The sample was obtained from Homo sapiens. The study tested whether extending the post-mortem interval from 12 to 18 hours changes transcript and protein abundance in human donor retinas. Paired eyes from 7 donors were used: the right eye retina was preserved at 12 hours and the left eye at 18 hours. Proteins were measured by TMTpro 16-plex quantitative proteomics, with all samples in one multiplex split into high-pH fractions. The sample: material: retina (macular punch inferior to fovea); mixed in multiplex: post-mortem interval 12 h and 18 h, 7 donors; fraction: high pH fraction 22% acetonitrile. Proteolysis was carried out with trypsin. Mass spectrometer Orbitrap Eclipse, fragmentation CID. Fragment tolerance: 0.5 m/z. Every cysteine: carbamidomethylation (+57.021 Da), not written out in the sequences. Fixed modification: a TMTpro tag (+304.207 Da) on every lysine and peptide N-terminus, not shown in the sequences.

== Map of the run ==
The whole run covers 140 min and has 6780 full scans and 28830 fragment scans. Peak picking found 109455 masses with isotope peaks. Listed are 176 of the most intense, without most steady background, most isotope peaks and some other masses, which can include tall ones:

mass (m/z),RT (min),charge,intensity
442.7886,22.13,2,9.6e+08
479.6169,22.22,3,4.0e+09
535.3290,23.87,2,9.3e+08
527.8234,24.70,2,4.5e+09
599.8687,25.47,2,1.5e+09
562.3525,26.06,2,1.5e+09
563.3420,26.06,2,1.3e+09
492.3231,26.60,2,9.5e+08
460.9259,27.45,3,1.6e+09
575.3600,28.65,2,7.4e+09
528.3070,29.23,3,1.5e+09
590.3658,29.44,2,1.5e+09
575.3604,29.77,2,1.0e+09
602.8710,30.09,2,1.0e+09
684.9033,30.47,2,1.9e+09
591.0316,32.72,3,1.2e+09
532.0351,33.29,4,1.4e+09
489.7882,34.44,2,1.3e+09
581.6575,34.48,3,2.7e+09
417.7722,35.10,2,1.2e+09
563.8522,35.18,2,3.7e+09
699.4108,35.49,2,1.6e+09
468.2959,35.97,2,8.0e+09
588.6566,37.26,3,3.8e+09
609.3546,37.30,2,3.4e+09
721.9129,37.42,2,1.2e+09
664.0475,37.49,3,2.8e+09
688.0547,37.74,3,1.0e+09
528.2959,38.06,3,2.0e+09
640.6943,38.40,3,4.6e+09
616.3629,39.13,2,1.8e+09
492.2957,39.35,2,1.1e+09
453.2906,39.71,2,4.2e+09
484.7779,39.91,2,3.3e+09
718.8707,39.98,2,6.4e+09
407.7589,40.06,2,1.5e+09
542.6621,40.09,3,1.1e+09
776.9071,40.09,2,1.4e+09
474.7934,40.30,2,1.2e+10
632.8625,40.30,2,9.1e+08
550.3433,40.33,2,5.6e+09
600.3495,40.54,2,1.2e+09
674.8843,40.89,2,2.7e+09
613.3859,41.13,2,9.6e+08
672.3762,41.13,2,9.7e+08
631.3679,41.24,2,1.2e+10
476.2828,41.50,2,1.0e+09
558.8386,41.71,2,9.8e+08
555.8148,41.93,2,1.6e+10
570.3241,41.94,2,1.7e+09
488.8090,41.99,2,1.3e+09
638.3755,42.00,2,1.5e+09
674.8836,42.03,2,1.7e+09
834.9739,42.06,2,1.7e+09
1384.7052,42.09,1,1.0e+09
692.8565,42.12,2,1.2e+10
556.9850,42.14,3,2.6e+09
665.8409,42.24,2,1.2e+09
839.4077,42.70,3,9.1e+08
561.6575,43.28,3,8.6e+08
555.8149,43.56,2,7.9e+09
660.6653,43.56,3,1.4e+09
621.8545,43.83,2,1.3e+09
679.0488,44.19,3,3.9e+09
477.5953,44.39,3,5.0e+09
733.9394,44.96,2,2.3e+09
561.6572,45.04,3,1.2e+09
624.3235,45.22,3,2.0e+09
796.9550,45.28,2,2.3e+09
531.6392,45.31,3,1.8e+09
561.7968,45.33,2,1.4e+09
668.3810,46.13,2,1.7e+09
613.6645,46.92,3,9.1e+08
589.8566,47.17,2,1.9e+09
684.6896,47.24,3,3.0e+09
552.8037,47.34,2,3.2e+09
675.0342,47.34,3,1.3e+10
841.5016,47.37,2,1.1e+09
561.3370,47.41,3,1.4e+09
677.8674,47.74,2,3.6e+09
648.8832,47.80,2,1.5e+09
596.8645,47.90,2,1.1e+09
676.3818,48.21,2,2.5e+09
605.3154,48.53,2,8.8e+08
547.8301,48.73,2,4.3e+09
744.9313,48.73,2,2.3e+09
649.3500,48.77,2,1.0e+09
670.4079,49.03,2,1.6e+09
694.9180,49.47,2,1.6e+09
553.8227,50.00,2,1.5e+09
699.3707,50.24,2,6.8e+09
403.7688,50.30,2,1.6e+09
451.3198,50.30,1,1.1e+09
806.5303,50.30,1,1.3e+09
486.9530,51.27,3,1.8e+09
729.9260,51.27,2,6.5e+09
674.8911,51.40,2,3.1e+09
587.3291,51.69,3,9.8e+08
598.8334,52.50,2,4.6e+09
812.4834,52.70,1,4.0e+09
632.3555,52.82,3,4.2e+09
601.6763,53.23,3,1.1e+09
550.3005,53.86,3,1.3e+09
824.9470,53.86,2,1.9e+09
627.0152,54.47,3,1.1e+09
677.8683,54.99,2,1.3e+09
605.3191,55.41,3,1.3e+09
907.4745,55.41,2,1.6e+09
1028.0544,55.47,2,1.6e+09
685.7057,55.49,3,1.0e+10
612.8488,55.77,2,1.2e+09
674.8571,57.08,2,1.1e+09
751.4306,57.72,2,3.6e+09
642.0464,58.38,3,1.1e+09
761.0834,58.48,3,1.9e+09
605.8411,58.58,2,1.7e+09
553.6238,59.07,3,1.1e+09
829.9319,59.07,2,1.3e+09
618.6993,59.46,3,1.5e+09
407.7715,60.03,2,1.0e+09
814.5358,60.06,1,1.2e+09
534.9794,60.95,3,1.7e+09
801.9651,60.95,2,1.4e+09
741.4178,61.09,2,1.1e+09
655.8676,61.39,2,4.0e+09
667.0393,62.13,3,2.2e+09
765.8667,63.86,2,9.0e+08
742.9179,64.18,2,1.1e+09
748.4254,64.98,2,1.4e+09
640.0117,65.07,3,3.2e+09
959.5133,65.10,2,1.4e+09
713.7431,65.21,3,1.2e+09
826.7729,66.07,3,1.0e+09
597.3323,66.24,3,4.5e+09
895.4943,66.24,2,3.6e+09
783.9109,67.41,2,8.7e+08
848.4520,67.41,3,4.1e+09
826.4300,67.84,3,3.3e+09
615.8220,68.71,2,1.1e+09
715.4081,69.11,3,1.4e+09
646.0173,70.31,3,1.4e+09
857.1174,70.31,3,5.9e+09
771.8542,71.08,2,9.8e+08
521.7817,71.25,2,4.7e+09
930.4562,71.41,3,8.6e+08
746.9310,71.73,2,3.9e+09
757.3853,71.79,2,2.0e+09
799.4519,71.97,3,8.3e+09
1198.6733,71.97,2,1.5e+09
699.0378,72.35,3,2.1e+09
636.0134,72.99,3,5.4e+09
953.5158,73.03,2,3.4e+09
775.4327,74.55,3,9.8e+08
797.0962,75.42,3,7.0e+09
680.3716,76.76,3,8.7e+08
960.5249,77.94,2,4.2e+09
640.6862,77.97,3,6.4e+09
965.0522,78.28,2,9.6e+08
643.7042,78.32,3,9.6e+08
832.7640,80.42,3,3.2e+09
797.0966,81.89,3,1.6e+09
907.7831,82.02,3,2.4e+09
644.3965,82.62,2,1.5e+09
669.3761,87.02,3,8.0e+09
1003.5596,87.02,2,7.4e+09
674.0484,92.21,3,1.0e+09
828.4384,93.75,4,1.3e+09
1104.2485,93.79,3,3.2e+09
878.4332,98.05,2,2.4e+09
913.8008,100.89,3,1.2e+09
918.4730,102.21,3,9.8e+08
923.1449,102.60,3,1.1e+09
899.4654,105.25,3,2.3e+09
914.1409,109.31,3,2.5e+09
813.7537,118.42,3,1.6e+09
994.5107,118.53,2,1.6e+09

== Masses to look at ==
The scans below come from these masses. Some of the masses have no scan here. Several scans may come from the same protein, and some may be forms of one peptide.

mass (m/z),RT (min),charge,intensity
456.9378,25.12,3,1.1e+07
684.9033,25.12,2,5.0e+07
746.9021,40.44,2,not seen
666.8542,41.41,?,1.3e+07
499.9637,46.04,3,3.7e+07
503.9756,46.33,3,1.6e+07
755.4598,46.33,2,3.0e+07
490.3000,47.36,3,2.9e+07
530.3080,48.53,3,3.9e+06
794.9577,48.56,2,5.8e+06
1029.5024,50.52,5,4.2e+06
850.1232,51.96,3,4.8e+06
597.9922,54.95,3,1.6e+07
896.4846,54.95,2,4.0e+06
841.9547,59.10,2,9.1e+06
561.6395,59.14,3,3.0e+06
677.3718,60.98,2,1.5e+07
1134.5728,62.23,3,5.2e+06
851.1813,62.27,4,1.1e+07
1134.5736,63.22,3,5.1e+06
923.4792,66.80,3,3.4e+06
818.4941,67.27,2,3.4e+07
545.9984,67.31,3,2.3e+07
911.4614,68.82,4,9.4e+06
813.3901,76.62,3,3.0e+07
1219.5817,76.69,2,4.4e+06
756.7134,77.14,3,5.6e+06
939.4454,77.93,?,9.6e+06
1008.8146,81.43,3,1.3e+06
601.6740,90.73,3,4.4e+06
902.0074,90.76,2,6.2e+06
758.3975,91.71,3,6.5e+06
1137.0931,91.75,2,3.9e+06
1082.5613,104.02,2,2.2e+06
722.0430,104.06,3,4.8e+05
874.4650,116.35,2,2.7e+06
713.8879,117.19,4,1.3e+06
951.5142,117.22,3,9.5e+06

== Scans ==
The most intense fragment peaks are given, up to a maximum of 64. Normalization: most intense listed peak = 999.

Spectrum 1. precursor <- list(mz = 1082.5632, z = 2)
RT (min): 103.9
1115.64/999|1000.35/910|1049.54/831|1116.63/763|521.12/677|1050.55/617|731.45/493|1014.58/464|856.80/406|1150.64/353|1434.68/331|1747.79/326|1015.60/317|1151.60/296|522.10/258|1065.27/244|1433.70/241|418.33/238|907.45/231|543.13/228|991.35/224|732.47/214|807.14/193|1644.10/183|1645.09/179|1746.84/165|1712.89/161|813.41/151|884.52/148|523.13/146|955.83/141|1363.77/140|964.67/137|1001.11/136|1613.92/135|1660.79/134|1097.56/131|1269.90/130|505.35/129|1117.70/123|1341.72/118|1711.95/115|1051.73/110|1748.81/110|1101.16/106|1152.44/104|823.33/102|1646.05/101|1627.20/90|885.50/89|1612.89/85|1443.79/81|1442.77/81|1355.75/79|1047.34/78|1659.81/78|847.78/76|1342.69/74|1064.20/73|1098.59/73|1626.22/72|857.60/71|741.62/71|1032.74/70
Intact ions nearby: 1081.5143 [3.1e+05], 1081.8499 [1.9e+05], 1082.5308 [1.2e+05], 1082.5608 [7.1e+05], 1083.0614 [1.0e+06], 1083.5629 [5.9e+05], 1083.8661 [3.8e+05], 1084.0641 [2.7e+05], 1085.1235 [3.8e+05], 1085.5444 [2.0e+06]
Proposed peptide: LSPEPWTPETGLVTDAF (confidence 99%)
Protein: Fatty acid CoA ligase Acsl3 (ACSL3, O95573) (or a close relative)
What each peak is:
418.33,b1
505.35,b2
731.45,b4
732.47,b4 13C
823.33,y8
1014.58,b6
1015.60,b6 13C
1049.54,y10
1050.55,y10 13C
1097.56,b7-H2O
1115.64,b7
1116.63,b7 13C
1150.64,y11
1151.60,y11 13C
1341.72,b9
1342.69,b9 13C
1433.70,y13
1442.77,b10
1443.79,b10 13C
1612.89,b12
1659.81,y15
1711.95,b13
1746.84,y16

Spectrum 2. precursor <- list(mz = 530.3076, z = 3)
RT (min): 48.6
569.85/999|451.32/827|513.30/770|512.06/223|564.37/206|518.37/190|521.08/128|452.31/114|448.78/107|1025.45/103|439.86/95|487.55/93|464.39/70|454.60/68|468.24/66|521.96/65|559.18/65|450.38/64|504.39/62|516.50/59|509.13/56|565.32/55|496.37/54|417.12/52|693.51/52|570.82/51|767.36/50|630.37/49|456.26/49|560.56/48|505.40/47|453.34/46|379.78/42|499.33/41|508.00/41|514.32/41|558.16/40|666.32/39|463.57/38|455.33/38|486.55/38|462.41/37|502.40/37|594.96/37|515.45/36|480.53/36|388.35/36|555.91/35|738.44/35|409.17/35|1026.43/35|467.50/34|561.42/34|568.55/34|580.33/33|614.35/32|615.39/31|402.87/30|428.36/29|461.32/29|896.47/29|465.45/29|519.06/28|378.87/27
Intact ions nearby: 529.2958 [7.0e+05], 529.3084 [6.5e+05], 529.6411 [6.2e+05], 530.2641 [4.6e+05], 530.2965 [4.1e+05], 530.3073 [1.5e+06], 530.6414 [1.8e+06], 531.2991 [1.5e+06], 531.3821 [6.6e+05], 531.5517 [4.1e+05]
Proposed peptide: YPTTEELK (confidence 99%)
Protein: Nesprin-2 (SYNE2, Q8WXH0)
What each peak is:
439.86,b5-H2O²⁺
448.78,b5²⁺
451.32,y1
452.31,y1 13C
468.24,b1
564.37,y2
569.85,b7²⁺
666.32,b3
693.51,y3
767.36,b4
896.47,b5
1025.45,b6
1026.43,b6 13C

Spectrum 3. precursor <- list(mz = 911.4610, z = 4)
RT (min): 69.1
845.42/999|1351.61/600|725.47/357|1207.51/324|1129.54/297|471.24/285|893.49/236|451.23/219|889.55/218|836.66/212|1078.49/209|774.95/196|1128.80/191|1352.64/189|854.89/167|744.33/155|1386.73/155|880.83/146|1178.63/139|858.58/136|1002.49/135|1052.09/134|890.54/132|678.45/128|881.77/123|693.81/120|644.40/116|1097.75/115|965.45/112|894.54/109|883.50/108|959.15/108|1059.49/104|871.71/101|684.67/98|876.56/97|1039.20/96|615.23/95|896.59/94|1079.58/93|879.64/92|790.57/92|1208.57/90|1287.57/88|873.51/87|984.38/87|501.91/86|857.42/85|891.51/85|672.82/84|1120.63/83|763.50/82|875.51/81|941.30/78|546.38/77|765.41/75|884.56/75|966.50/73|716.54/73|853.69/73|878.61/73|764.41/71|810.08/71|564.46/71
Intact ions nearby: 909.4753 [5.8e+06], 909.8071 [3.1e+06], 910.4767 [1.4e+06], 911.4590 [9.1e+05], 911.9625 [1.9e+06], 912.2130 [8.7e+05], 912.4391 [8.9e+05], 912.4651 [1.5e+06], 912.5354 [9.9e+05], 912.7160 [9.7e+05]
Proposed peptide: QLSQQLN[Deamidated]GLVCESATCVN[Deamidated]GEGPASSANLK (confidence 90%)
Protein: Golgin subfamily A member 2 (GOLGA2, Q08379)
What each peak is:
451.23,y1
564.46,y2
678.45,y3
725.47,y12²⁺
744.33,b4-NH3
774.95,y13²⁺
836.66,y5
854.89,y14²⁺
889.55,b5
890.54,b5 13C
941.30,y16²⁺
959.15,b15-H2O²⁺
1002.49,b6
1039.20,b16-H2O²⁺
1097.75,b17²⁺
1178.63,y20²⁺
1287.57,b9
1351.61,b23-H2O²⁺
1386.73,b10

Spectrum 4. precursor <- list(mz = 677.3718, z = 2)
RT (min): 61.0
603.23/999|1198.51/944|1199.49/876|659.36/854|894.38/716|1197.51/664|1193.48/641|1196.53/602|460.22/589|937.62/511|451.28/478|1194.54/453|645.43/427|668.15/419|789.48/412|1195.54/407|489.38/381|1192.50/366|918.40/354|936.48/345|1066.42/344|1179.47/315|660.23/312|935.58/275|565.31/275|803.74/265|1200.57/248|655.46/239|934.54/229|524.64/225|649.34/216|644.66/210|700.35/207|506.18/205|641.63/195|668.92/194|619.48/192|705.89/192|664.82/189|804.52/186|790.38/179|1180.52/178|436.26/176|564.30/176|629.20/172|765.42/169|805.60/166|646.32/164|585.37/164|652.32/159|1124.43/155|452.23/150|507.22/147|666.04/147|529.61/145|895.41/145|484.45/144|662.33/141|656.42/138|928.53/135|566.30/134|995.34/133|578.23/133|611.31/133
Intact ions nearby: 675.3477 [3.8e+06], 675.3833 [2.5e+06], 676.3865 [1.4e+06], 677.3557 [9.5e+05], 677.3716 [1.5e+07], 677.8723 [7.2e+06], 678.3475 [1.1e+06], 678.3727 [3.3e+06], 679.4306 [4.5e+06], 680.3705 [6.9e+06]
Proposed peptide: MESLETALR (confidence 99%)
Protein: Nesprin-2 (SYNE2, Q8WXH0)
What each peak is:
436.26,b1
460.22,y4
565.31,b2
566.30,b2 13C
652.32,b3
668.15,precursor-H2O²⁺
765.42,b4
789.48,y7
790.38,y7 13C
894.38,b5
895.41,b5 13C
918.40,y8
995.34,b6
1066.42,b7
1179.47,b8
1180.52,b8 13C

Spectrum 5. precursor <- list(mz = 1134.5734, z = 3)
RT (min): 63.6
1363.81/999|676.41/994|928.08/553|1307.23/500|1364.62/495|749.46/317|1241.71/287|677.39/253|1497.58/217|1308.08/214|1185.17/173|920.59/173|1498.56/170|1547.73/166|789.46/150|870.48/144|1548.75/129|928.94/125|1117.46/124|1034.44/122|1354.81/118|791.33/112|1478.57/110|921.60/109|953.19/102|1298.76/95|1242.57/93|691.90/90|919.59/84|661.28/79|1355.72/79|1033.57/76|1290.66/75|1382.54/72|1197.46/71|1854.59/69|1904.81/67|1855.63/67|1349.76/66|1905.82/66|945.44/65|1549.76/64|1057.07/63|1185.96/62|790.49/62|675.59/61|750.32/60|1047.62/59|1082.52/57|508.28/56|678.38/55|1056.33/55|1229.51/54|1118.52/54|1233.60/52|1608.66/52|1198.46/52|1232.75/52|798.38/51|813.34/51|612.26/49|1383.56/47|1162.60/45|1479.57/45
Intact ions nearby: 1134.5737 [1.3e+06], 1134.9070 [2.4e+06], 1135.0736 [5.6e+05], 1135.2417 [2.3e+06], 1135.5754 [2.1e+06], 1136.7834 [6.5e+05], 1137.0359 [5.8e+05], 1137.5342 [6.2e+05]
Proposed peptide: GGPPGQFHDNAN[Deamidated]GGQN[Deamidated]GTVQEIMIPAGK (confidence 90%)
Protein: Far upstream element-binding protein 2 (KHSRP, Q92945)
What each peak is:
508.28,y2
676.41,y4
677.39,y4 13C
691.90,b11²⁺
749.46,b12²⁺
789.46,y5
790.49,y5 13C
798.38,b6
870.48,b15²⁺
920.59,y6
921.60,y6 13C
928.08,b16²⁺
945.44,b7
953.19,y16²⁺
1033.57,y7
1047.62,b19-H2O²⁺
1056.33,b19²⁺
1082.52,b8
1162.60,y8
1185.17,b21²⁺
1197.46,b9
1198.46,b9 13C
1232.75,b22-H2O²⁺
1241.71,b22²⁺
1290.66,y9
1307.23,b23²⁺
1354.81,b24-H2O²⁺
1363.81,b24²⁺
1382.54,b11
1383.56,b11 13C
1497.58,b12
1498.56,b12 13C
1547.73,y12
1548.75,y12 13C
1854.59,b16
1855.63,b16 13C
1904.81,y16
1905.82,y16 13C

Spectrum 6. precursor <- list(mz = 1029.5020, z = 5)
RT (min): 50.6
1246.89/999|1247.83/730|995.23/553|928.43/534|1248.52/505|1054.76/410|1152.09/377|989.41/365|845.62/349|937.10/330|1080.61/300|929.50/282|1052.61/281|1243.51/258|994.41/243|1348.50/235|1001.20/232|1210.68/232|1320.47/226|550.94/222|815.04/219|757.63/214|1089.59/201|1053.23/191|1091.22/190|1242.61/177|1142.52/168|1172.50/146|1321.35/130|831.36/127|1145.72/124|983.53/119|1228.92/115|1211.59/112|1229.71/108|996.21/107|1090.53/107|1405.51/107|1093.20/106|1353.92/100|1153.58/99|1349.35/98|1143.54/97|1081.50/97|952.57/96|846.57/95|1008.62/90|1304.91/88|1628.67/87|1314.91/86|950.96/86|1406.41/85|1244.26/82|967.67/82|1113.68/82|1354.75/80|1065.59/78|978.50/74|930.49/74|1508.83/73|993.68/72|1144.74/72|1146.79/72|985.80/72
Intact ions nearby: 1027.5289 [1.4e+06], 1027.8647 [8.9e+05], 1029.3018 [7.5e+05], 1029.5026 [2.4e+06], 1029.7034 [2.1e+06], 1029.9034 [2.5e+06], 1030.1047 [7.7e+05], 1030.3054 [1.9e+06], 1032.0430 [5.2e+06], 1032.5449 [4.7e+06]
Proposed peptide: YVTKPNSDDEDDGDEKEDDEEDKDDVPGPSTGGSLR with an M+1 precursor (confidence 90%)
Protein: Ubiquitin carboxyl-terminal hydrolase 11 (USP11, P51784)
What each peak is:
550.94,b4²⁺
757.63,b8²⁺
815.04,b9²⁺
831.36,y9
845.62,y14²⁺
928.43,y10
929.50,y10 13C
937.10,b11²⁺
967.67,y16²⁺
989.41,b18³⁺
994.41,b12²⁺
1080.61,b14²⁺
1089.59,y18²⁺
1091.22,y25³⁺
1113.68,b21³⁺
1142.52,y12
1143.54,y12 13C
1152.09,b22³⁺
1172.50,y27³⁺
1210.68,y28³⁺
1348.50,y32³⁺

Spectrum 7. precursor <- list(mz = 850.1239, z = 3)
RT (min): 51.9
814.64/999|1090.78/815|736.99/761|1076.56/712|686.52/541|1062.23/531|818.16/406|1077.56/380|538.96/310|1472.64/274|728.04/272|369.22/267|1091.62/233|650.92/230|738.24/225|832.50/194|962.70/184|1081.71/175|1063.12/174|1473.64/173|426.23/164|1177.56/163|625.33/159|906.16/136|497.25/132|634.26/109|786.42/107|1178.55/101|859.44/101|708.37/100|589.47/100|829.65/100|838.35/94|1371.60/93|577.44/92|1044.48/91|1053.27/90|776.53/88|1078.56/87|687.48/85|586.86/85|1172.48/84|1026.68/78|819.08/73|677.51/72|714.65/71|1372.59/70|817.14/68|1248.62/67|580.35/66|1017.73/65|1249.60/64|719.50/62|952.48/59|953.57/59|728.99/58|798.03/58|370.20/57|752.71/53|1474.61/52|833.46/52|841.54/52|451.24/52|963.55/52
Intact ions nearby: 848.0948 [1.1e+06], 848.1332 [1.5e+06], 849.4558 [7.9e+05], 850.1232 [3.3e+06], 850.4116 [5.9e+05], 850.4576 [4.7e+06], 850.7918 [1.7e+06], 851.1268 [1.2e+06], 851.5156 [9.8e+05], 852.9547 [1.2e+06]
Proposed peptide: GAGSGPGAGQQQATPGALLQAGPPR (confidence 99%)
Protein: U5 small nuclear ribonucleoprotein 40 kDa protein (SNRNP40, Q96DI7)
What each peak is:
369.22,y3
370.20,y3 13C
426.23,y4
497.25,y5
538.96,y11²⁺
580.35,y12-H2O²⁺
586.86,b11²⁺
589.47,y12²⁺
625.33,y6
634.26,b5
650.92,b12²⁺
677.51,b13-H2O²⁺
686.52,b13²⁺
728.04,b14-H2O²⁺
736.99,b14²⁺
738.24,y7
776.53,b15-H2O²⁺
817.14,y16²⁺
859.44,b8
906.16,b18²⁺
962.70,b19²⁺
1017.73,b20-H2O²⁺
1026.68,b20²⁺
1044.48,b10
1053.27,b21-H2O²⁺
1062.23,b21²⁺
1076.56,y11
1077.56,y11 13C
1081.71,b22-H2O²⁺
1090.78,b22²⁺
1172.48,b11
1177.56,y12
1178.55,y12 13C
1248.62,y13
1249.60,y13 13C
1371.60,b13
1372.59,b13 13C
1472.64,b14
1473.64,b14 13C

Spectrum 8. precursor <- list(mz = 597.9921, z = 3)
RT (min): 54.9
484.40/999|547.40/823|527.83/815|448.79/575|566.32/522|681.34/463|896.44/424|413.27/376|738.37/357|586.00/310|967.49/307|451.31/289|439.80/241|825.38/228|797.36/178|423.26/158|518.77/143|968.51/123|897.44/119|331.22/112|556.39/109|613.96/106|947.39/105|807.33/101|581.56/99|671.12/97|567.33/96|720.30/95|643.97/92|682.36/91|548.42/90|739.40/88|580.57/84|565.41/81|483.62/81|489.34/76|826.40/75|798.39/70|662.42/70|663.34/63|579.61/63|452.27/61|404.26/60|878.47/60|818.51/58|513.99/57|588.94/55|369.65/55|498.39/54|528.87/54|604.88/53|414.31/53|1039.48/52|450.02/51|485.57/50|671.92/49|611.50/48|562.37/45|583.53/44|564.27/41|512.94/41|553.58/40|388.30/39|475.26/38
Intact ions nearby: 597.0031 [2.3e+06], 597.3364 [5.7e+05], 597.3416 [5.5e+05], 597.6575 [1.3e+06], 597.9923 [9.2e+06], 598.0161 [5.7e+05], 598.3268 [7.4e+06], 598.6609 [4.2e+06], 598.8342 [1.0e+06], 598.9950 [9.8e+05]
Proposed peptide: YLSEVASGDN[Deamidated]K (confidence 98%)
Protein: 14-3-3 protein beta/alpha (YWHAB, P31946)
What each peak is:
369.65,y4²⁺
413.27,y5²⁺
439.80,b5-H2O²⁺ or y6-H2O²⁺
448.79,y6²⁺ or b5²⁺
451.31,y1
452.27,y1 13C
475.26,b6-H2O²⁺
484.40,b6²⁺
498.39,y7²⁺
518.77,b7-H2O²⁺
527.83,b7²⁺
547.40,b8-H2O²⁺
556.39,b8²⁺
566.32,y2
567.33,y2 13C
604.88,b9-H2O²⁺
613.96,b9²⁺
681.34,y3
682.36,y3 13C
720.30,y4-H2O
738.37,y4
739.40,y4 13C
797.36,b4
798.39,b4 13C
825.38,y5
826.40,y5 13C
896.44,y6 or b5
967.49,b6
968.51,b6 13C

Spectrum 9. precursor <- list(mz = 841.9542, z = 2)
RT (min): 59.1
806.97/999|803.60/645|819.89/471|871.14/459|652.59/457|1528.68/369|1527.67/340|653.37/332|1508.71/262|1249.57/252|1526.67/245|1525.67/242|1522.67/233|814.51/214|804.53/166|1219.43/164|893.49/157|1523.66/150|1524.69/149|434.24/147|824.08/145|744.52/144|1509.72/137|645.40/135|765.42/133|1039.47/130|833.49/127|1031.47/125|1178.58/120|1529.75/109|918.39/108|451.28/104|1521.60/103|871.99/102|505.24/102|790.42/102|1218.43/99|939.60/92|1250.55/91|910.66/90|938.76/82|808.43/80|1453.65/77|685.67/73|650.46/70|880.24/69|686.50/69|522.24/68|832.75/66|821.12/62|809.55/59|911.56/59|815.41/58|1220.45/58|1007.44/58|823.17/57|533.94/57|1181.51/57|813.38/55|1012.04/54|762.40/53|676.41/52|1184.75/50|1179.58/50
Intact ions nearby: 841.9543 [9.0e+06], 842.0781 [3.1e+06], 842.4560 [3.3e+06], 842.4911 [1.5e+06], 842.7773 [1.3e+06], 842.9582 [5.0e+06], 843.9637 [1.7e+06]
Proposed peptide: EAFLQNSSVLDR (confidence 99%)
Protein: Nesprin-2 (SYNE2, Q8WXH0)
What each peak is:
434.24,b1
505.24,b2
676.41,y6
765.42,b4
790.42,y7
893.49,b5
918.39,y8
1007.44,b6
1031.47,y9
1178.58,y10
1179.58,y10 13C
1181.51,b8
1249.57,y11
1250.55,y11 13C
1508.71,b11
1509.72,b11 13C

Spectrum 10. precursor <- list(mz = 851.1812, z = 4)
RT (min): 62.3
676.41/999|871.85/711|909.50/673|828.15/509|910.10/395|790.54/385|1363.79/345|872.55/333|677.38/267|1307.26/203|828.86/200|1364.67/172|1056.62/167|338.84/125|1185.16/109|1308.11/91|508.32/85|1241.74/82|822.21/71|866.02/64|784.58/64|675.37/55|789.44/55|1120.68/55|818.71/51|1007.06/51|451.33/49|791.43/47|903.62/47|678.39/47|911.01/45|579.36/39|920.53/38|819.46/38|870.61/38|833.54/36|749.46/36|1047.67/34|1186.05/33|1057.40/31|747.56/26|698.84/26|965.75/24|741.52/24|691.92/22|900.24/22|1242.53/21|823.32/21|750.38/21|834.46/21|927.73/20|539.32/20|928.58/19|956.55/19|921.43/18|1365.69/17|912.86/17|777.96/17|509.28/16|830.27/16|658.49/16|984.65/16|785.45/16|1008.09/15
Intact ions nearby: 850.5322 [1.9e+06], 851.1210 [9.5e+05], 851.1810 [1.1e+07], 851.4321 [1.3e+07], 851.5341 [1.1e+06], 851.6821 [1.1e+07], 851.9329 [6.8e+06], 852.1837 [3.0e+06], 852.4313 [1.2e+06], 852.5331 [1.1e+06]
Same neutral mass as scan 5, in a different charge state. The peaks in common include scan 5's b21²⁺, b22²⁺, b23²⁺, b24²⁺, y2, y4, y5 and y6.
Proposed peptide: GGPPGQFHDNAN[Deamidated]GGQN[Deamidated]GTVQEIMIPAGK (confidence 90%); else GGPPGQFHDN[Deamidated]ANGGQN[Deamidated]GTVQEIMIPAGK (confidence 5%)
Too few site-determining ions to place the modification firmly.
Protein: Far upstream element-binding protein 2 (KHSRP, Q92945)
What each peak is (top candidate):
338.84,y4²⁺
451.33,y1
508.32,y2
509.28,y2 13C
579.36,y3
676.41,y4
677.38,y4 13C
691.92,b11²⁺
749.46,b12²⁺
789.44,y5
870.61,b15²⁺
920.53,y6
921.43,y6 13C
1007.06,b18²⁺
1056.62,b19²⁺
1120.68,b20²⁺
1185.16,b21²⁺
1241.74,b22²⁺
1307.26,b23²⁺
1363.79,b24²⁺

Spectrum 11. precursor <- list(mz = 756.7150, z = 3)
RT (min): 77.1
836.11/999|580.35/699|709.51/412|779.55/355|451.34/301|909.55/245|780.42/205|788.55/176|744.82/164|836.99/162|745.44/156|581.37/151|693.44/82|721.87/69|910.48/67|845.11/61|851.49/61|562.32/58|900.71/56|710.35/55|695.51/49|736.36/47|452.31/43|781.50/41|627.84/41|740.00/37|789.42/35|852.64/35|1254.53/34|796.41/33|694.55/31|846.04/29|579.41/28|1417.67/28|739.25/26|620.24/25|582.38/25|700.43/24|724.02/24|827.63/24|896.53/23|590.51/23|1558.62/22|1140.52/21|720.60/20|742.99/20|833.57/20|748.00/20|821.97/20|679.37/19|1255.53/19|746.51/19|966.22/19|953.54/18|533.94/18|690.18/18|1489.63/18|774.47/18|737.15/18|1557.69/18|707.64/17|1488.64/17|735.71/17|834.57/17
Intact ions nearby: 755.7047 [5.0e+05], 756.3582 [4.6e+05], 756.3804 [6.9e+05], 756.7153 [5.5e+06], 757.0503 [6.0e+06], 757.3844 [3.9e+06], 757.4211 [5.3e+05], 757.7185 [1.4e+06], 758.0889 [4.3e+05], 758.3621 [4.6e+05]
Proposed peptide: WEEFDENYASLEK (confidence 99%)
Protein: Nesprin-2 (SYNE2, Q8WXH0)
What each peak is:
451.34,y1
452.31,y1 13C
580.35,y2
581.37,y2 13C
620.24,b2
627.84,b7²⁺
693.44,y3
694.55,y3 13C
700.43,b8-H2O²⁺
709.51,b8²⁺
744.82,b9²⁺
779.55,b10-H2O²⁺
780.42,y4
781.50,y4 13C
788.55,b10²⁺
833.57,y5-H2O
836.11,b11-H2O²⁺
845.11,b11²⁺
851.49,y5
852.64,y5 13C
896.53,b4
909.55,b12²⁺
1140.52,b6
1254.53,b7
1255.53,b7 13C
1417.67,b8
1488.64,b9
1489.63,b9 13C
1558.62,b10-NH3

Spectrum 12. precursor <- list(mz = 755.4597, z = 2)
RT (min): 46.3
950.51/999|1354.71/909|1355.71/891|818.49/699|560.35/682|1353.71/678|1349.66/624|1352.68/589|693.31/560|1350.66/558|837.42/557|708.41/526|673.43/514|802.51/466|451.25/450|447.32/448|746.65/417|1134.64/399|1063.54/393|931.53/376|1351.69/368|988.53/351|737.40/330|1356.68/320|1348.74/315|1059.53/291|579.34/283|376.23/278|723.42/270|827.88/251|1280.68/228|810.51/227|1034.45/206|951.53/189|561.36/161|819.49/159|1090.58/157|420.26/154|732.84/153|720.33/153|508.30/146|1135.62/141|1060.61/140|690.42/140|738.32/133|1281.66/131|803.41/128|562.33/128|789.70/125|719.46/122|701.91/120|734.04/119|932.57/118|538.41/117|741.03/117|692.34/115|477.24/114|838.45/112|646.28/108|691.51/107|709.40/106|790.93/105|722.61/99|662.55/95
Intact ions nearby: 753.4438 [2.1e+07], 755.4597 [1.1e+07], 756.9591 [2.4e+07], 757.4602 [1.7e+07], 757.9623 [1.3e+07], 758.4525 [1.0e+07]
Proposed peptide: AAIIEEQK (confidence 99%)
Protein: Coiled-coil domain-containing protein 91 (CCDC91, Q7Z6B0)
What each peak is:
376.23,b1
447.32,b2
451.25,y1
560.35,b3
579.34,y2
673.43,b4
690.42,y3-H2O
708.41,y3
709.40,y3 13C
746.65,precursor-H2O²⁺
802.51,b5
803.41,b5 13C
837.42,y4
838.45,y4 13C
931.53,b6
932.57,b6 13C
950.51,y5
951.53,y5 13C
1059.53,b7
1060.61,b7 13C
1063.54,y6
1134.64,y7
1135.62,y7 13C

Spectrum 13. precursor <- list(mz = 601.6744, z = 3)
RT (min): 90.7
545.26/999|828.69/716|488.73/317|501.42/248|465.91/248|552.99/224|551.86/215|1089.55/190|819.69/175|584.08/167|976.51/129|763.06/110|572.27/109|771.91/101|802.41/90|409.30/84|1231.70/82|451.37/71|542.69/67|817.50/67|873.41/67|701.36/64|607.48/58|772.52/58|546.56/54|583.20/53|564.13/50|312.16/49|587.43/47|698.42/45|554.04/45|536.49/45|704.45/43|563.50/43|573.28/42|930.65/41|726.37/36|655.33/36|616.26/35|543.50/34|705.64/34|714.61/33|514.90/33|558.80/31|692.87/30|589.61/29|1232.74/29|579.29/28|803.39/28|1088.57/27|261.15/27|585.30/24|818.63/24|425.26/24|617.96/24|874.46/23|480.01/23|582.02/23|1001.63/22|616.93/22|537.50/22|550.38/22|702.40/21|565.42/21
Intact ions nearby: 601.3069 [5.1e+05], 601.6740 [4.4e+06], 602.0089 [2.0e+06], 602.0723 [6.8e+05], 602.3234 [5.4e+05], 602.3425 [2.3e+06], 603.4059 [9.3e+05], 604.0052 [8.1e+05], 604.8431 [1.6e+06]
Proposed peptide: QLSALIATEPVDIE (confidence 90%)
Protein: Coiled-coil domain-containing protein 91 (CCDC91, Q7Z6B0)
What each peak is:
261.15,y2
409.30,b5²⁺
465.91,b6²⁺
501.42,b7²⁺
551.86,b8²⁺
572.27,y5
573.28,y5 13C
701.36,y6
702.40,y6 13C
704.45,b4
714.61,b11²⁺
763.06,b12-H2O²⁺
771.91,b12²⁺
802.41,y7
803.39,y7 13C
817.50,b5
818.63,b5 13C
819.69,b13-H2O²⁺
828.69,b13²⁺
873.41,y8
874.46,y8 13C
930.65,b6
1001.63,b7
1231.70,b9
1232.74,b9 13C

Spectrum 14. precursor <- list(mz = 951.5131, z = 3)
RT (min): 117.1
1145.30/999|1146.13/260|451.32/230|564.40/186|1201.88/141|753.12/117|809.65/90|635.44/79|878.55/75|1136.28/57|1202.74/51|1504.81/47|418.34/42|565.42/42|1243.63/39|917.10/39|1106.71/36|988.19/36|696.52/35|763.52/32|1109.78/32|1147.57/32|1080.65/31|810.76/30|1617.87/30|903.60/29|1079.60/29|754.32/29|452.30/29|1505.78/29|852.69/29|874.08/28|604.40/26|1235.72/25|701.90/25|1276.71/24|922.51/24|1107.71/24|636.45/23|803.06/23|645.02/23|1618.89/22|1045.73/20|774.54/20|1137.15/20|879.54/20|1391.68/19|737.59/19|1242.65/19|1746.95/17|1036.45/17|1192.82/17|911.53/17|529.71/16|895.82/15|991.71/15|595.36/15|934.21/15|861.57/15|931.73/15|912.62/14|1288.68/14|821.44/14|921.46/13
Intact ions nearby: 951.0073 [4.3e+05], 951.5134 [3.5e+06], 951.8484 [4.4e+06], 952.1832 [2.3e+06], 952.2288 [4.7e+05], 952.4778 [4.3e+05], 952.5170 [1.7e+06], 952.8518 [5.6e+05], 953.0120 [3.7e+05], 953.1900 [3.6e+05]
Proposed peptide: LSVGLEDEEDLLEDLDQALK (confidence 99%)
Protein: Cystathionine gamma-lyase (CTH, P32929)
What each peak is:
418.34,b1
451.32,y1
452.30,y1 13C
564.40,y2
565.42,y2 13C
604.40,b3
635.44,y3
636.45,y3 13C
696.52,b10²⁺
753.12,b11²⁺
763.52,y4
774.54,b5
809.65,b12²⁺
874.08,b13²⁺
878.55,y5
879.54,y5 13C
903.60,b6
922.51,b14-H2O²⁺
988.19,b15²⁺
1045.73,b16²⁺
1106.71,y7
1107.71,y7 13C
1109.78,b17²⁺
1145.30,b18²⁺
1147.57,b8
1201.88,b19²⁺
1235.72,y8
1276.71,b9
1391.68,b10
1504.81,b11
1505.78,b11 13C
1617.87,b12
1618.89,b12 13C
1746.95,b13

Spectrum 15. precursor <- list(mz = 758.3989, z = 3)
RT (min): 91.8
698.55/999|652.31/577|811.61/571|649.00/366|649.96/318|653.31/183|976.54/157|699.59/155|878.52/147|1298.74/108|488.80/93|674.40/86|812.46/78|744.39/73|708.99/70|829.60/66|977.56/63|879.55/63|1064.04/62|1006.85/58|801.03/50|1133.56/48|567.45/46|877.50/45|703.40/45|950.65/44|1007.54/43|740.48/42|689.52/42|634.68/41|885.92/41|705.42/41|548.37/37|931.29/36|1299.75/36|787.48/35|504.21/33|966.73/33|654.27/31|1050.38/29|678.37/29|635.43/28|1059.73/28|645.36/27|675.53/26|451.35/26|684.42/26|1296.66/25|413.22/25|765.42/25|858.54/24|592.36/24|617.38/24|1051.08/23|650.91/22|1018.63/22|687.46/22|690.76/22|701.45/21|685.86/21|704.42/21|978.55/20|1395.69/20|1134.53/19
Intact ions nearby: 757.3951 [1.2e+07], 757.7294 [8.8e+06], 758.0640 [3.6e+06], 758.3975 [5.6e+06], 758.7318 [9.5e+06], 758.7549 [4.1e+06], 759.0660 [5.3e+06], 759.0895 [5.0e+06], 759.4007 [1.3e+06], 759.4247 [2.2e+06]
Proposed peptide: EGLVEGEDYVLLPAAAWH (confidence 90%)
Protein: Ubiquitin carboxyl-terminal hydrolase 11 (USP11, P51784)
What each peak is:
413.22,y3
649.00,b9²⁺
652.31,y6
653.31,y6 13C
698.55,b10²⁺
703.40,b4
704.42,b4 13C
765.42,y7
811.61,b12²⁺
878.52,y8
879.55,y8 13C
1018.63,b7
1059.73,b17²⁺
1133.56,b8
1134.53,b8 13C
1296.66,b9
1395.69,b10

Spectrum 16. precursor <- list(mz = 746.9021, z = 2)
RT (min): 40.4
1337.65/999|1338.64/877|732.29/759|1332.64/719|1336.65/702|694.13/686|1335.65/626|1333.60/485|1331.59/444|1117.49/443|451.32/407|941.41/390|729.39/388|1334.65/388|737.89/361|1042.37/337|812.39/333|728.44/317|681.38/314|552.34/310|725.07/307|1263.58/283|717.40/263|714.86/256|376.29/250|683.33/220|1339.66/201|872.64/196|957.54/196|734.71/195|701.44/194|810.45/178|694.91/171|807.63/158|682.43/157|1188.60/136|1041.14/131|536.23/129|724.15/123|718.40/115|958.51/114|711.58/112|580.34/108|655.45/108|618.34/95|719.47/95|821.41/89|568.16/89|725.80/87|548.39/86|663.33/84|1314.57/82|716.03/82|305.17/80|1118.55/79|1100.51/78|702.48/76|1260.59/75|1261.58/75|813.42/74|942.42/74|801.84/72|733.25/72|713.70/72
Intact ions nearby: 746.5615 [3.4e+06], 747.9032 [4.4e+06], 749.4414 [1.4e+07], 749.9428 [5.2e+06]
Proposed peptide: ACFEETK (confidence 99%)
Protein: Nesprin-2 (SYNE2, Q8WXH0)
What each peak is:
376.29,b1
451.32,y1
536.23,b2
552.34,y2
655.45,a3
663.33,y3-H2O
681.38,y3
682.43,y3 13C
683.33,b3
737.89,precursor-H2O²⁺
810.45,y4
812.39,b4
813.42,b4 13C
941.41,b5
942.42,b5 13C
957.54,y5
958.51,y5 13C
1042.37,b6
1100.51,y6-NH3
1117.49,y6
1118.55,y6 13C

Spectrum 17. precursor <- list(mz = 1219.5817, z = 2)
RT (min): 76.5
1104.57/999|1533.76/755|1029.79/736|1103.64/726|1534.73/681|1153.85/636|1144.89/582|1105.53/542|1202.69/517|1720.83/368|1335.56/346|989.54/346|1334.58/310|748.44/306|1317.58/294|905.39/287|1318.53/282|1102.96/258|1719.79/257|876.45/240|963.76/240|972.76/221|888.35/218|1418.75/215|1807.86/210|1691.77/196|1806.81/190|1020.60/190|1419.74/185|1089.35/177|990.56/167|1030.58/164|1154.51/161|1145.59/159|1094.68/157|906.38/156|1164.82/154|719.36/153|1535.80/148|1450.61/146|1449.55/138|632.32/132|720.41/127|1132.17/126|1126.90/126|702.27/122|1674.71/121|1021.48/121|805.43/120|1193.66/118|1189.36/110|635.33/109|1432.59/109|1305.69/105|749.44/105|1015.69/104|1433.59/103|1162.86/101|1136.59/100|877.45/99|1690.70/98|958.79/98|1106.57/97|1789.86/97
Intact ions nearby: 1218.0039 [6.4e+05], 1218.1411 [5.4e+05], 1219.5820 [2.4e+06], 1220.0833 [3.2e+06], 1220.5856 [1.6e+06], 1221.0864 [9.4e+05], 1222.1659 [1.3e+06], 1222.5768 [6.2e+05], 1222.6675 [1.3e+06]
Proposed peptide: EGSGIGAIDSNLDWSHNFTN (confidence 99%)
Protein: Citrate synthase, mitochondrial (CS, O75390)
What each peak is:
632.32,y5
635.33,b4
702.27,y6-NH3
719.36,y6
748.44,b5
749.44,b5 13C
805.43,b6
876.45,b7
877.45,b7 13C
888.35,y7-NH3
905.39,y7
906.38,y7 13C
989.54,b8
990.56,b8 13C
1029.79,b17²⁺
1104.57,b9
1105.53,b9 13C
1153.85,b19²⁺
1305.69,b11
1317.58,y11-NH3
1318.53,y11-NH3 13C
1334.58,y11
1418.75,b12
1419.74,b12 13C
1432.59,y12-NH3
1433.59,y12-NH3 13C
1449.55,y12
1450.61,y12 13C
1533.76,b13
1534.73,b13 13C
1690.70,y15
1719.79,b14
1789.86,b15-NH3
1806.81,b15
1807.86,b15 13C

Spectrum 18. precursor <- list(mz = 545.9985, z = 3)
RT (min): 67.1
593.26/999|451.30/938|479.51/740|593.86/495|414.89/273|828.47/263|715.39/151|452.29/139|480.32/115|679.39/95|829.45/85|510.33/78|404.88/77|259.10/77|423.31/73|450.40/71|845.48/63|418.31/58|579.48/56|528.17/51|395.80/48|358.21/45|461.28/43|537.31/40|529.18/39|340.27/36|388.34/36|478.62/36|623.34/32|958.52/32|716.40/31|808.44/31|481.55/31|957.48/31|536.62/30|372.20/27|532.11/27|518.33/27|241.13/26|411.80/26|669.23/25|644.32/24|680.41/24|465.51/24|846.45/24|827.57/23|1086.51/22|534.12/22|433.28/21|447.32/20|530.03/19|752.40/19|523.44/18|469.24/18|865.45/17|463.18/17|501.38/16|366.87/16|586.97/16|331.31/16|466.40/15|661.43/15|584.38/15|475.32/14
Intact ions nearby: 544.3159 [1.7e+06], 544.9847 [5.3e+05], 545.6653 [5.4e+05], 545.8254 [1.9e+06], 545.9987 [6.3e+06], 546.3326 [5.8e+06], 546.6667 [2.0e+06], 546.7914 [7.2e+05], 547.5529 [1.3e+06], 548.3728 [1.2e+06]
Proposed peptide: LPEAIEEVK (confidence 99%)
Protein: Glyoxylate reductase/hydroxypyruvate reductase (GRHPR, Q9UBQ7)
What each peak is:
340.27,y3²⁺
358.21,b4²⁺
404.88,y4²⁺
414.89,b5²⁺
418.31,b1
433.28,y1-H2O
451.30,y1
452.29,y1 13C
461.28,y5²⁺
479.51,b6²⁺
593.26,b8²⁺
644.32,b3
679.39,y3
680.41,y3 13C
715.39,b4
716.40,b4 13C
808.44,y4
828.47,b5
829.45,b5 13C
957.48,b6
1086.51,b7

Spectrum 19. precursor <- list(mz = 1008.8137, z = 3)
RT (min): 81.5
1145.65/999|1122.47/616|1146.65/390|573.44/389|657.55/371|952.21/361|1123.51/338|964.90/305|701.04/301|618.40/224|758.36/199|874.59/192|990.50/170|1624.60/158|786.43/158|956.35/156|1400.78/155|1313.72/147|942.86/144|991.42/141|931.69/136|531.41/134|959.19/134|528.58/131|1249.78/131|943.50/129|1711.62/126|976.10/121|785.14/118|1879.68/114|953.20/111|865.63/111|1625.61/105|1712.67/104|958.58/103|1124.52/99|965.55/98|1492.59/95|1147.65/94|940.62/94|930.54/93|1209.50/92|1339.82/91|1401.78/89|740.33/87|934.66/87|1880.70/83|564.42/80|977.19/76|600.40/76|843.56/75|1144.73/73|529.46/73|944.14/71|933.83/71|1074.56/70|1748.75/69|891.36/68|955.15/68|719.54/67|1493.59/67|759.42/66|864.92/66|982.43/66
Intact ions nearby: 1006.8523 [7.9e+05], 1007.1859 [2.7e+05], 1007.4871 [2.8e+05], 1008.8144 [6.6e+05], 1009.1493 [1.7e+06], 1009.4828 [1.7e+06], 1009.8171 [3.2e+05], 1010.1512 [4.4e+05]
Proposed peptide: LLSPAGSSGAPASPACSSPPSSEFMDVN (confidence 90%)
Protein: Ubiquitin carboxyl-terminal hydrolase 11 (USP11, P51784)
What each peak is:
531.41,b2
573.44,b10²⁺
600.40,b3-H2O
618.40,b3
657.55,b12²⁺
701.04,b13²⁺
740.33,b14-H2O²⁺
785.14,b15²⁺
786.43,b5
843.56,b6
864.92,b16²⁺
930.54,b7
952.21,b18²⁺
1074.56,b9
1122.47,y10
1123.51,y10 13C
1145.65,b10
1146.65,b10 13C
1209.50,y11
1313.72,b12
1339.82,b25²⁺
1400.78,b13
1401.78,b13 13C
1624.60,y15
1625.61,y15 13C
1711.62,y16
1712.67,y16 13C
1879.68,y18
1880.70,y18 13C

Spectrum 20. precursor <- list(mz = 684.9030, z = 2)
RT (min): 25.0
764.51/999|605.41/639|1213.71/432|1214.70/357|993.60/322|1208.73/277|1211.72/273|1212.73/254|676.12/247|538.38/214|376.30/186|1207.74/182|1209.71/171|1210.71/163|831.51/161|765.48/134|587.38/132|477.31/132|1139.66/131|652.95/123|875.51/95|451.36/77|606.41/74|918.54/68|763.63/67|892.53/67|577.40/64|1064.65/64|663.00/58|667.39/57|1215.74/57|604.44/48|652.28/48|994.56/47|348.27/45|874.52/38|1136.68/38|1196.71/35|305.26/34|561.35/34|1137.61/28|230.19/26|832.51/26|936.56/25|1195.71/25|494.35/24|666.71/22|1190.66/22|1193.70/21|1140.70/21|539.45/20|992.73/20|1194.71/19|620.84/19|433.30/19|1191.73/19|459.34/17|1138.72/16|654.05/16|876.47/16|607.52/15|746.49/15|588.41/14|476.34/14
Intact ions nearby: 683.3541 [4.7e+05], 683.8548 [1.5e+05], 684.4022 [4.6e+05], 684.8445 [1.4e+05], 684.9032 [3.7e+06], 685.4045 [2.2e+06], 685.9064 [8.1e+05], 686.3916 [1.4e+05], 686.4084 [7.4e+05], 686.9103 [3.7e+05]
Proposed peptide: ATQPESK (confidence 99%)
Protein: 14-3-3 protein beta/alpha (YWHAB, P31946)
What each peak is:
348.27,a1
376.30,b1
451.36,y1
459.34,b2-H2O
477.31,b2
538.38,y2
539.45,y2 13C
577.40,a3
587.38,b3-H2O
605.41,b3
606.41,b3 13C
667.39,y3
676.12,precursor-H2O²⁺
746.49,y4-H2O
764.51,y4
765.48,y4 13C
831.51,b5
832.51,b5 13C
874.52,y5-H2O
875.51,y5-NH3
876.47,y5-NH3 13C
892.53,y5
918.54,b6
993.60,y6
994.56,y6 13C

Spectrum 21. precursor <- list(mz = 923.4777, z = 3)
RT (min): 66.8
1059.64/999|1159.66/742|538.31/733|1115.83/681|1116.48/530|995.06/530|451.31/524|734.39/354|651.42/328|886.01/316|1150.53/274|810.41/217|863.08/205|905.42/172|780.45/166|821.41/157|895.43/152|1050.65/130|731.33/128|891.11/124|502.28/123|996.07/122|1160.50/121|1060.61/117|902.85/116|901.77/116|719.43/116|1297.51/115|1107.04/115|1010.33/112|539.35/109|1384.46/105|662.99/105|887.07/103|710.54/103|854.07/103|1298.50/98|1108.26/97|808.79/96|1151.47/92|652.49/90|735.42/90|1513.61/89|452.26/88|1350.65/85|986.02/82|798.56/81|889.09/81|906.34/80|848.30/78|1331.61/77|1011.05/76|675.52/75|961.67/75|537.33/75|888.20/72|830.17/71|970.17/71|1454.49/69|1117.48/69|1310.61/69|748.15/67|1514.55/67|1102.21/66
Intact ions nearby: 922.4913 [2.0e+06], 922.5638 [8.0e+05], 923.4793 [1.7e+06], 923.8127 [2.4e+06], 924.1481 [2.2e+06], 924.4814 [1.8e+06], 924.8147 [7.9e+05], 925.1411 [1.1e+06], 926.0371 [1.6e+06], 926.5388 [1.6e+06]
Proposed peptide: QTTVSN[Deamidated]SQQAYQEAFEISK (confidence 35%); else Q[Deamidated]TTVSNSQQAYQEAFEISK (confidence 25%); else QTTVSNSQQ[Deamidated]AYQEAFEISK (confidence 20%); else QTTVSNSQQAYQ[Deamidated]EAFEISK (confidence 10%)
Too few site-determining ions to place the modification firmly.
Protein: 14-3-3 protein beta/alpha (YWHAB, P31946)
What each peak is (top candidate):
451.31,y1
452.26,y1 13C
538.31,y2
539.35,y2 13C
651.42,y3
652.49,y3 13C
734.39,b4
735.42,b4 13C
780.45,y4
821.41,b5 or b12²⁺
886.01,b13²⁺
986.02,b15-H2O²⁺
995.06,b15²⁺
1050.65,b16-H2O²⁺
1059.64,b16²⁺
1107.04,b17-H2O²⁺
1115.83,b17²⁺
1150.53,b18-H2O²⁺
1159.66,b18²⁺
1350.65,b10
1513.61,b11
1514.55,b11 13C

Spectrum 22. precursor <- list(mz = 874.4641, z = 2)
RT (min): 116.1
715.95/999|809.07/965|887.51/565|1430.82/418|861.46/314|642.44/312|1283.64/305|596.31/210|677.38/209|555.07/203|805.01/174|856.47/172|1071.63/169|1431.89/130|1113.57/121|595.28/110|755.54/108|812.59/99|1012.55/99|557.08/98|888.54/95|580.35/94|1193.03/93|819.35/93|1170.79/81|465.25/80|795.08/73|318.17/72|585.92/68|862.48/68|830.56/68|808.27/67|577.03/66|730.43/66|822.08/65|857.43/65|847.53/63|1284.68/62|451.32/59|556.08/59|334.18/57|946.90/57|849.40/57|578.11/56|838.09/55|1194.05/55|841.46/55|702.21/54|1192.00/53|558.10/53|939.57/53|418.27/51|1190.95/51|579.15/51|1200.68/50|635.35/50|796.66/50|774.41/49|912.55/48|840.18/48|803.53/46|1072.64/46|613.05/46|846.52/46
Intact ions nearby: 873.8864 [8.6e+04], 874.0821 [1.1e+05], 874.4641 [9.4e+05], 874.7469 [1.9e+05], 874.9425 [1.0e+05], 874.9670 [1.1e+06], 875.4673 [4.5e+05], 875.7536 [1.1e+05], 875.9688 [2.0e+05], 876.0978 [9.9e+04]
Proposed peptide: GGEEPLPEGLFWL (confidence 99%)
Protein: Citrate synthase, mitochondrial (CS, O75390)
What each peak is:
318.17,y2
334.18,a1
465.25,y3
635.35,y5
677.38,b4
774.41,b5
861.46,y7
862.48,y7 13C
887.51,b6
888.54,b6 13C
1071.63,y9
1072.64,y9 13C
1113.57,b8
1170.79,b9
1200.68,y10
1283.64,b10
1284.68,b10 13C
1430.82,b11
1431.89,b11 13C

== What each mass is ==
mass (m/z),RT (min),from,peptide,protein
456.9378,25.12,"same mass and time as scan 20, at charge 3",ATQPESK,YWHAB
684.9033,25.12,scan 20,ATQPESK,YWHAB
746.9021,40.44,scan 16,ACFEETK,SYNE2
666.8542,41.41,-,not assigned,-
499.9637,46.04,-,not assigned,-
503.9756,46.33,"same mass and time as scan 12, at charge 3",AAIIEEQK,CCDC91
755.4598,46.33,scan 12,AAIIEEQK,CCDC91
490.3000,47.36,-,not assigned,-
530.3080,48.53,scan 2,YPTTEELK,SYNE2
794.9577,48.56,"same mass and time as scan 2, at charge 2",YPTTEELK,SYNE2
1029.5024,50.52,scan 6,YVTKPNSDDEDDGDEKEDDEEDKDDVPGPSTGGSLR with an M+1 precursor,USP11
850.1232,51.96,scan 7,GAGSGPGAGQQQATPGALLQAGPPR,SNRNP40
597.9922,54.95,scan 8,YLSEVASGDN[Deamidated]K,YWHAB
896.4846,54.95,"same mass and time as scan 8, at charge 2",YLSEVASGDN[Deamidated]K,YWHAB
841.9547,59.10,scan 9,EAFLQNSSVLDR,SYNE2
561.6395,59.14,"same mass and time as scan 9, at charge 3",EAFLQNSSVLDR,SYNE2
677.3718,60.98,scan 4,MESLETALR,SYNE2
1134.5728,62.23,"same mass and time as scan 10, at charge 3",GGPPGQFHDNAN[Deamidated]GGQN[Deamidated]GTVQEIMIPAGK (site uncertain),KHSRP
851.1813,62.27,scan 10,GGPPGQFHDNAN[Deamidated]GGQN[Deamidated]GTVQEIMIPAGK (site uncertain),KHSRP
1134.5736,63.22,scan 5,GGPPGQFHDNAN[Deamidated]GGQN[Deamidated]GTVQEIMIPAGK,KHSRP
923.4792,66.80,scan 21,QTTVSN[Deamidated]SQQAYQEAFEISK (site uncertain),YWHAB
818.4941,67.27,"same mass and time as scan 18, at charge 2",LPEAIEEVK,GRHPR
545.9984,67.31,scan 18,LPEAIEEVK,GRHPR
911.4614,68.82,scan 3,QLSQQLN[Deamidated]GLVCESATCVN[Deamidated]GEGPASSANLK,GOLGA2
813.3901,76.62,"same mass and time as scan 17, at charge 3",EGSGIGAIDSNLDWSHNFTN,CS
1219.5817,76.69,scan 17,EGSGIGAIDSNLDWSHNFTN,CS
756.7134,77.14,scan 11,WEEFDENYASLEK,SYNE2
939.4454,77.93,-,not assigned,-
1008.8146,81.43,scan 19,LLSPAGSSGAPASPACSSPPSSEFMDVN,USP11
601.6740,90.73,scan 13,QLSALIATEPVDIE,CCDC91
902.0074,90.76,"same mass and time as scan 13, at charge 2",QLSALIATEPVDIE,CCDC91
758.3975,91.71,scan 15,EGLVEGEDYVLLPAAAWH,USP11
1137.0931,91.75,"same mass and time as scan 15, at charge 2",EGLVEGEDYVLLPAAAWH,USP11
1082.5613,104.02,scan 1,LSPEPWTPETGLVTDAF,ACSL3 (or a close relative)
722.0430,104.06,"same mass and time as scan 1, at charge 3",LSPEPWTPETGLVTDAF,ACSL3 (or a close relative)
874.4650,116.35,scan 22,GGEEPLPEGLFWL,CS
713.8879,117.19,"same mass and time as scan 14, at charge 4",LSVGLEDEEDLLEDLDQALK,CTH
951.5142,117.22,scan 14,LSVGLEDEEDLLEDLDQALK,CTH

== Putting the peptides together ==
- Scans 2, 4, 9, 11 and 16: 5 peptides of Nesprin-2 (SYNE2, Q8WXH0). These scans cover residues 600-606, 1214-1222, 4492-4499, 4840-4852 and 5444-5455 of its 6885 residues.
- Scans 6, 15 and 19: 3 peptides of Ubiquitin carboxyl-terminal hydrolase 11 (USP11, P51784). These scans cover residues 147-164, 642-677 and 936-963 of its 963 residues.
- Scans 8, 20 and 21: 3 peptides of 14-3-3 protein beta/alpha (YWHAB, P31946). These scans cover residues 111-117 and 130-159 of its 246 residues.
- Scans 12 and 13: 2 peptides of Coiled-coil domain-containing protein 91 (CCDC91, Q7Z6B0). These scans cover residues 372-379 and 428-441 of its 441 residues.
- Scans 17 and 22: 2 peptides of Citrate synthase, mitochondrial (CS, O75390). These scans cover residues 110-122 and 223-242 of its 466 residues.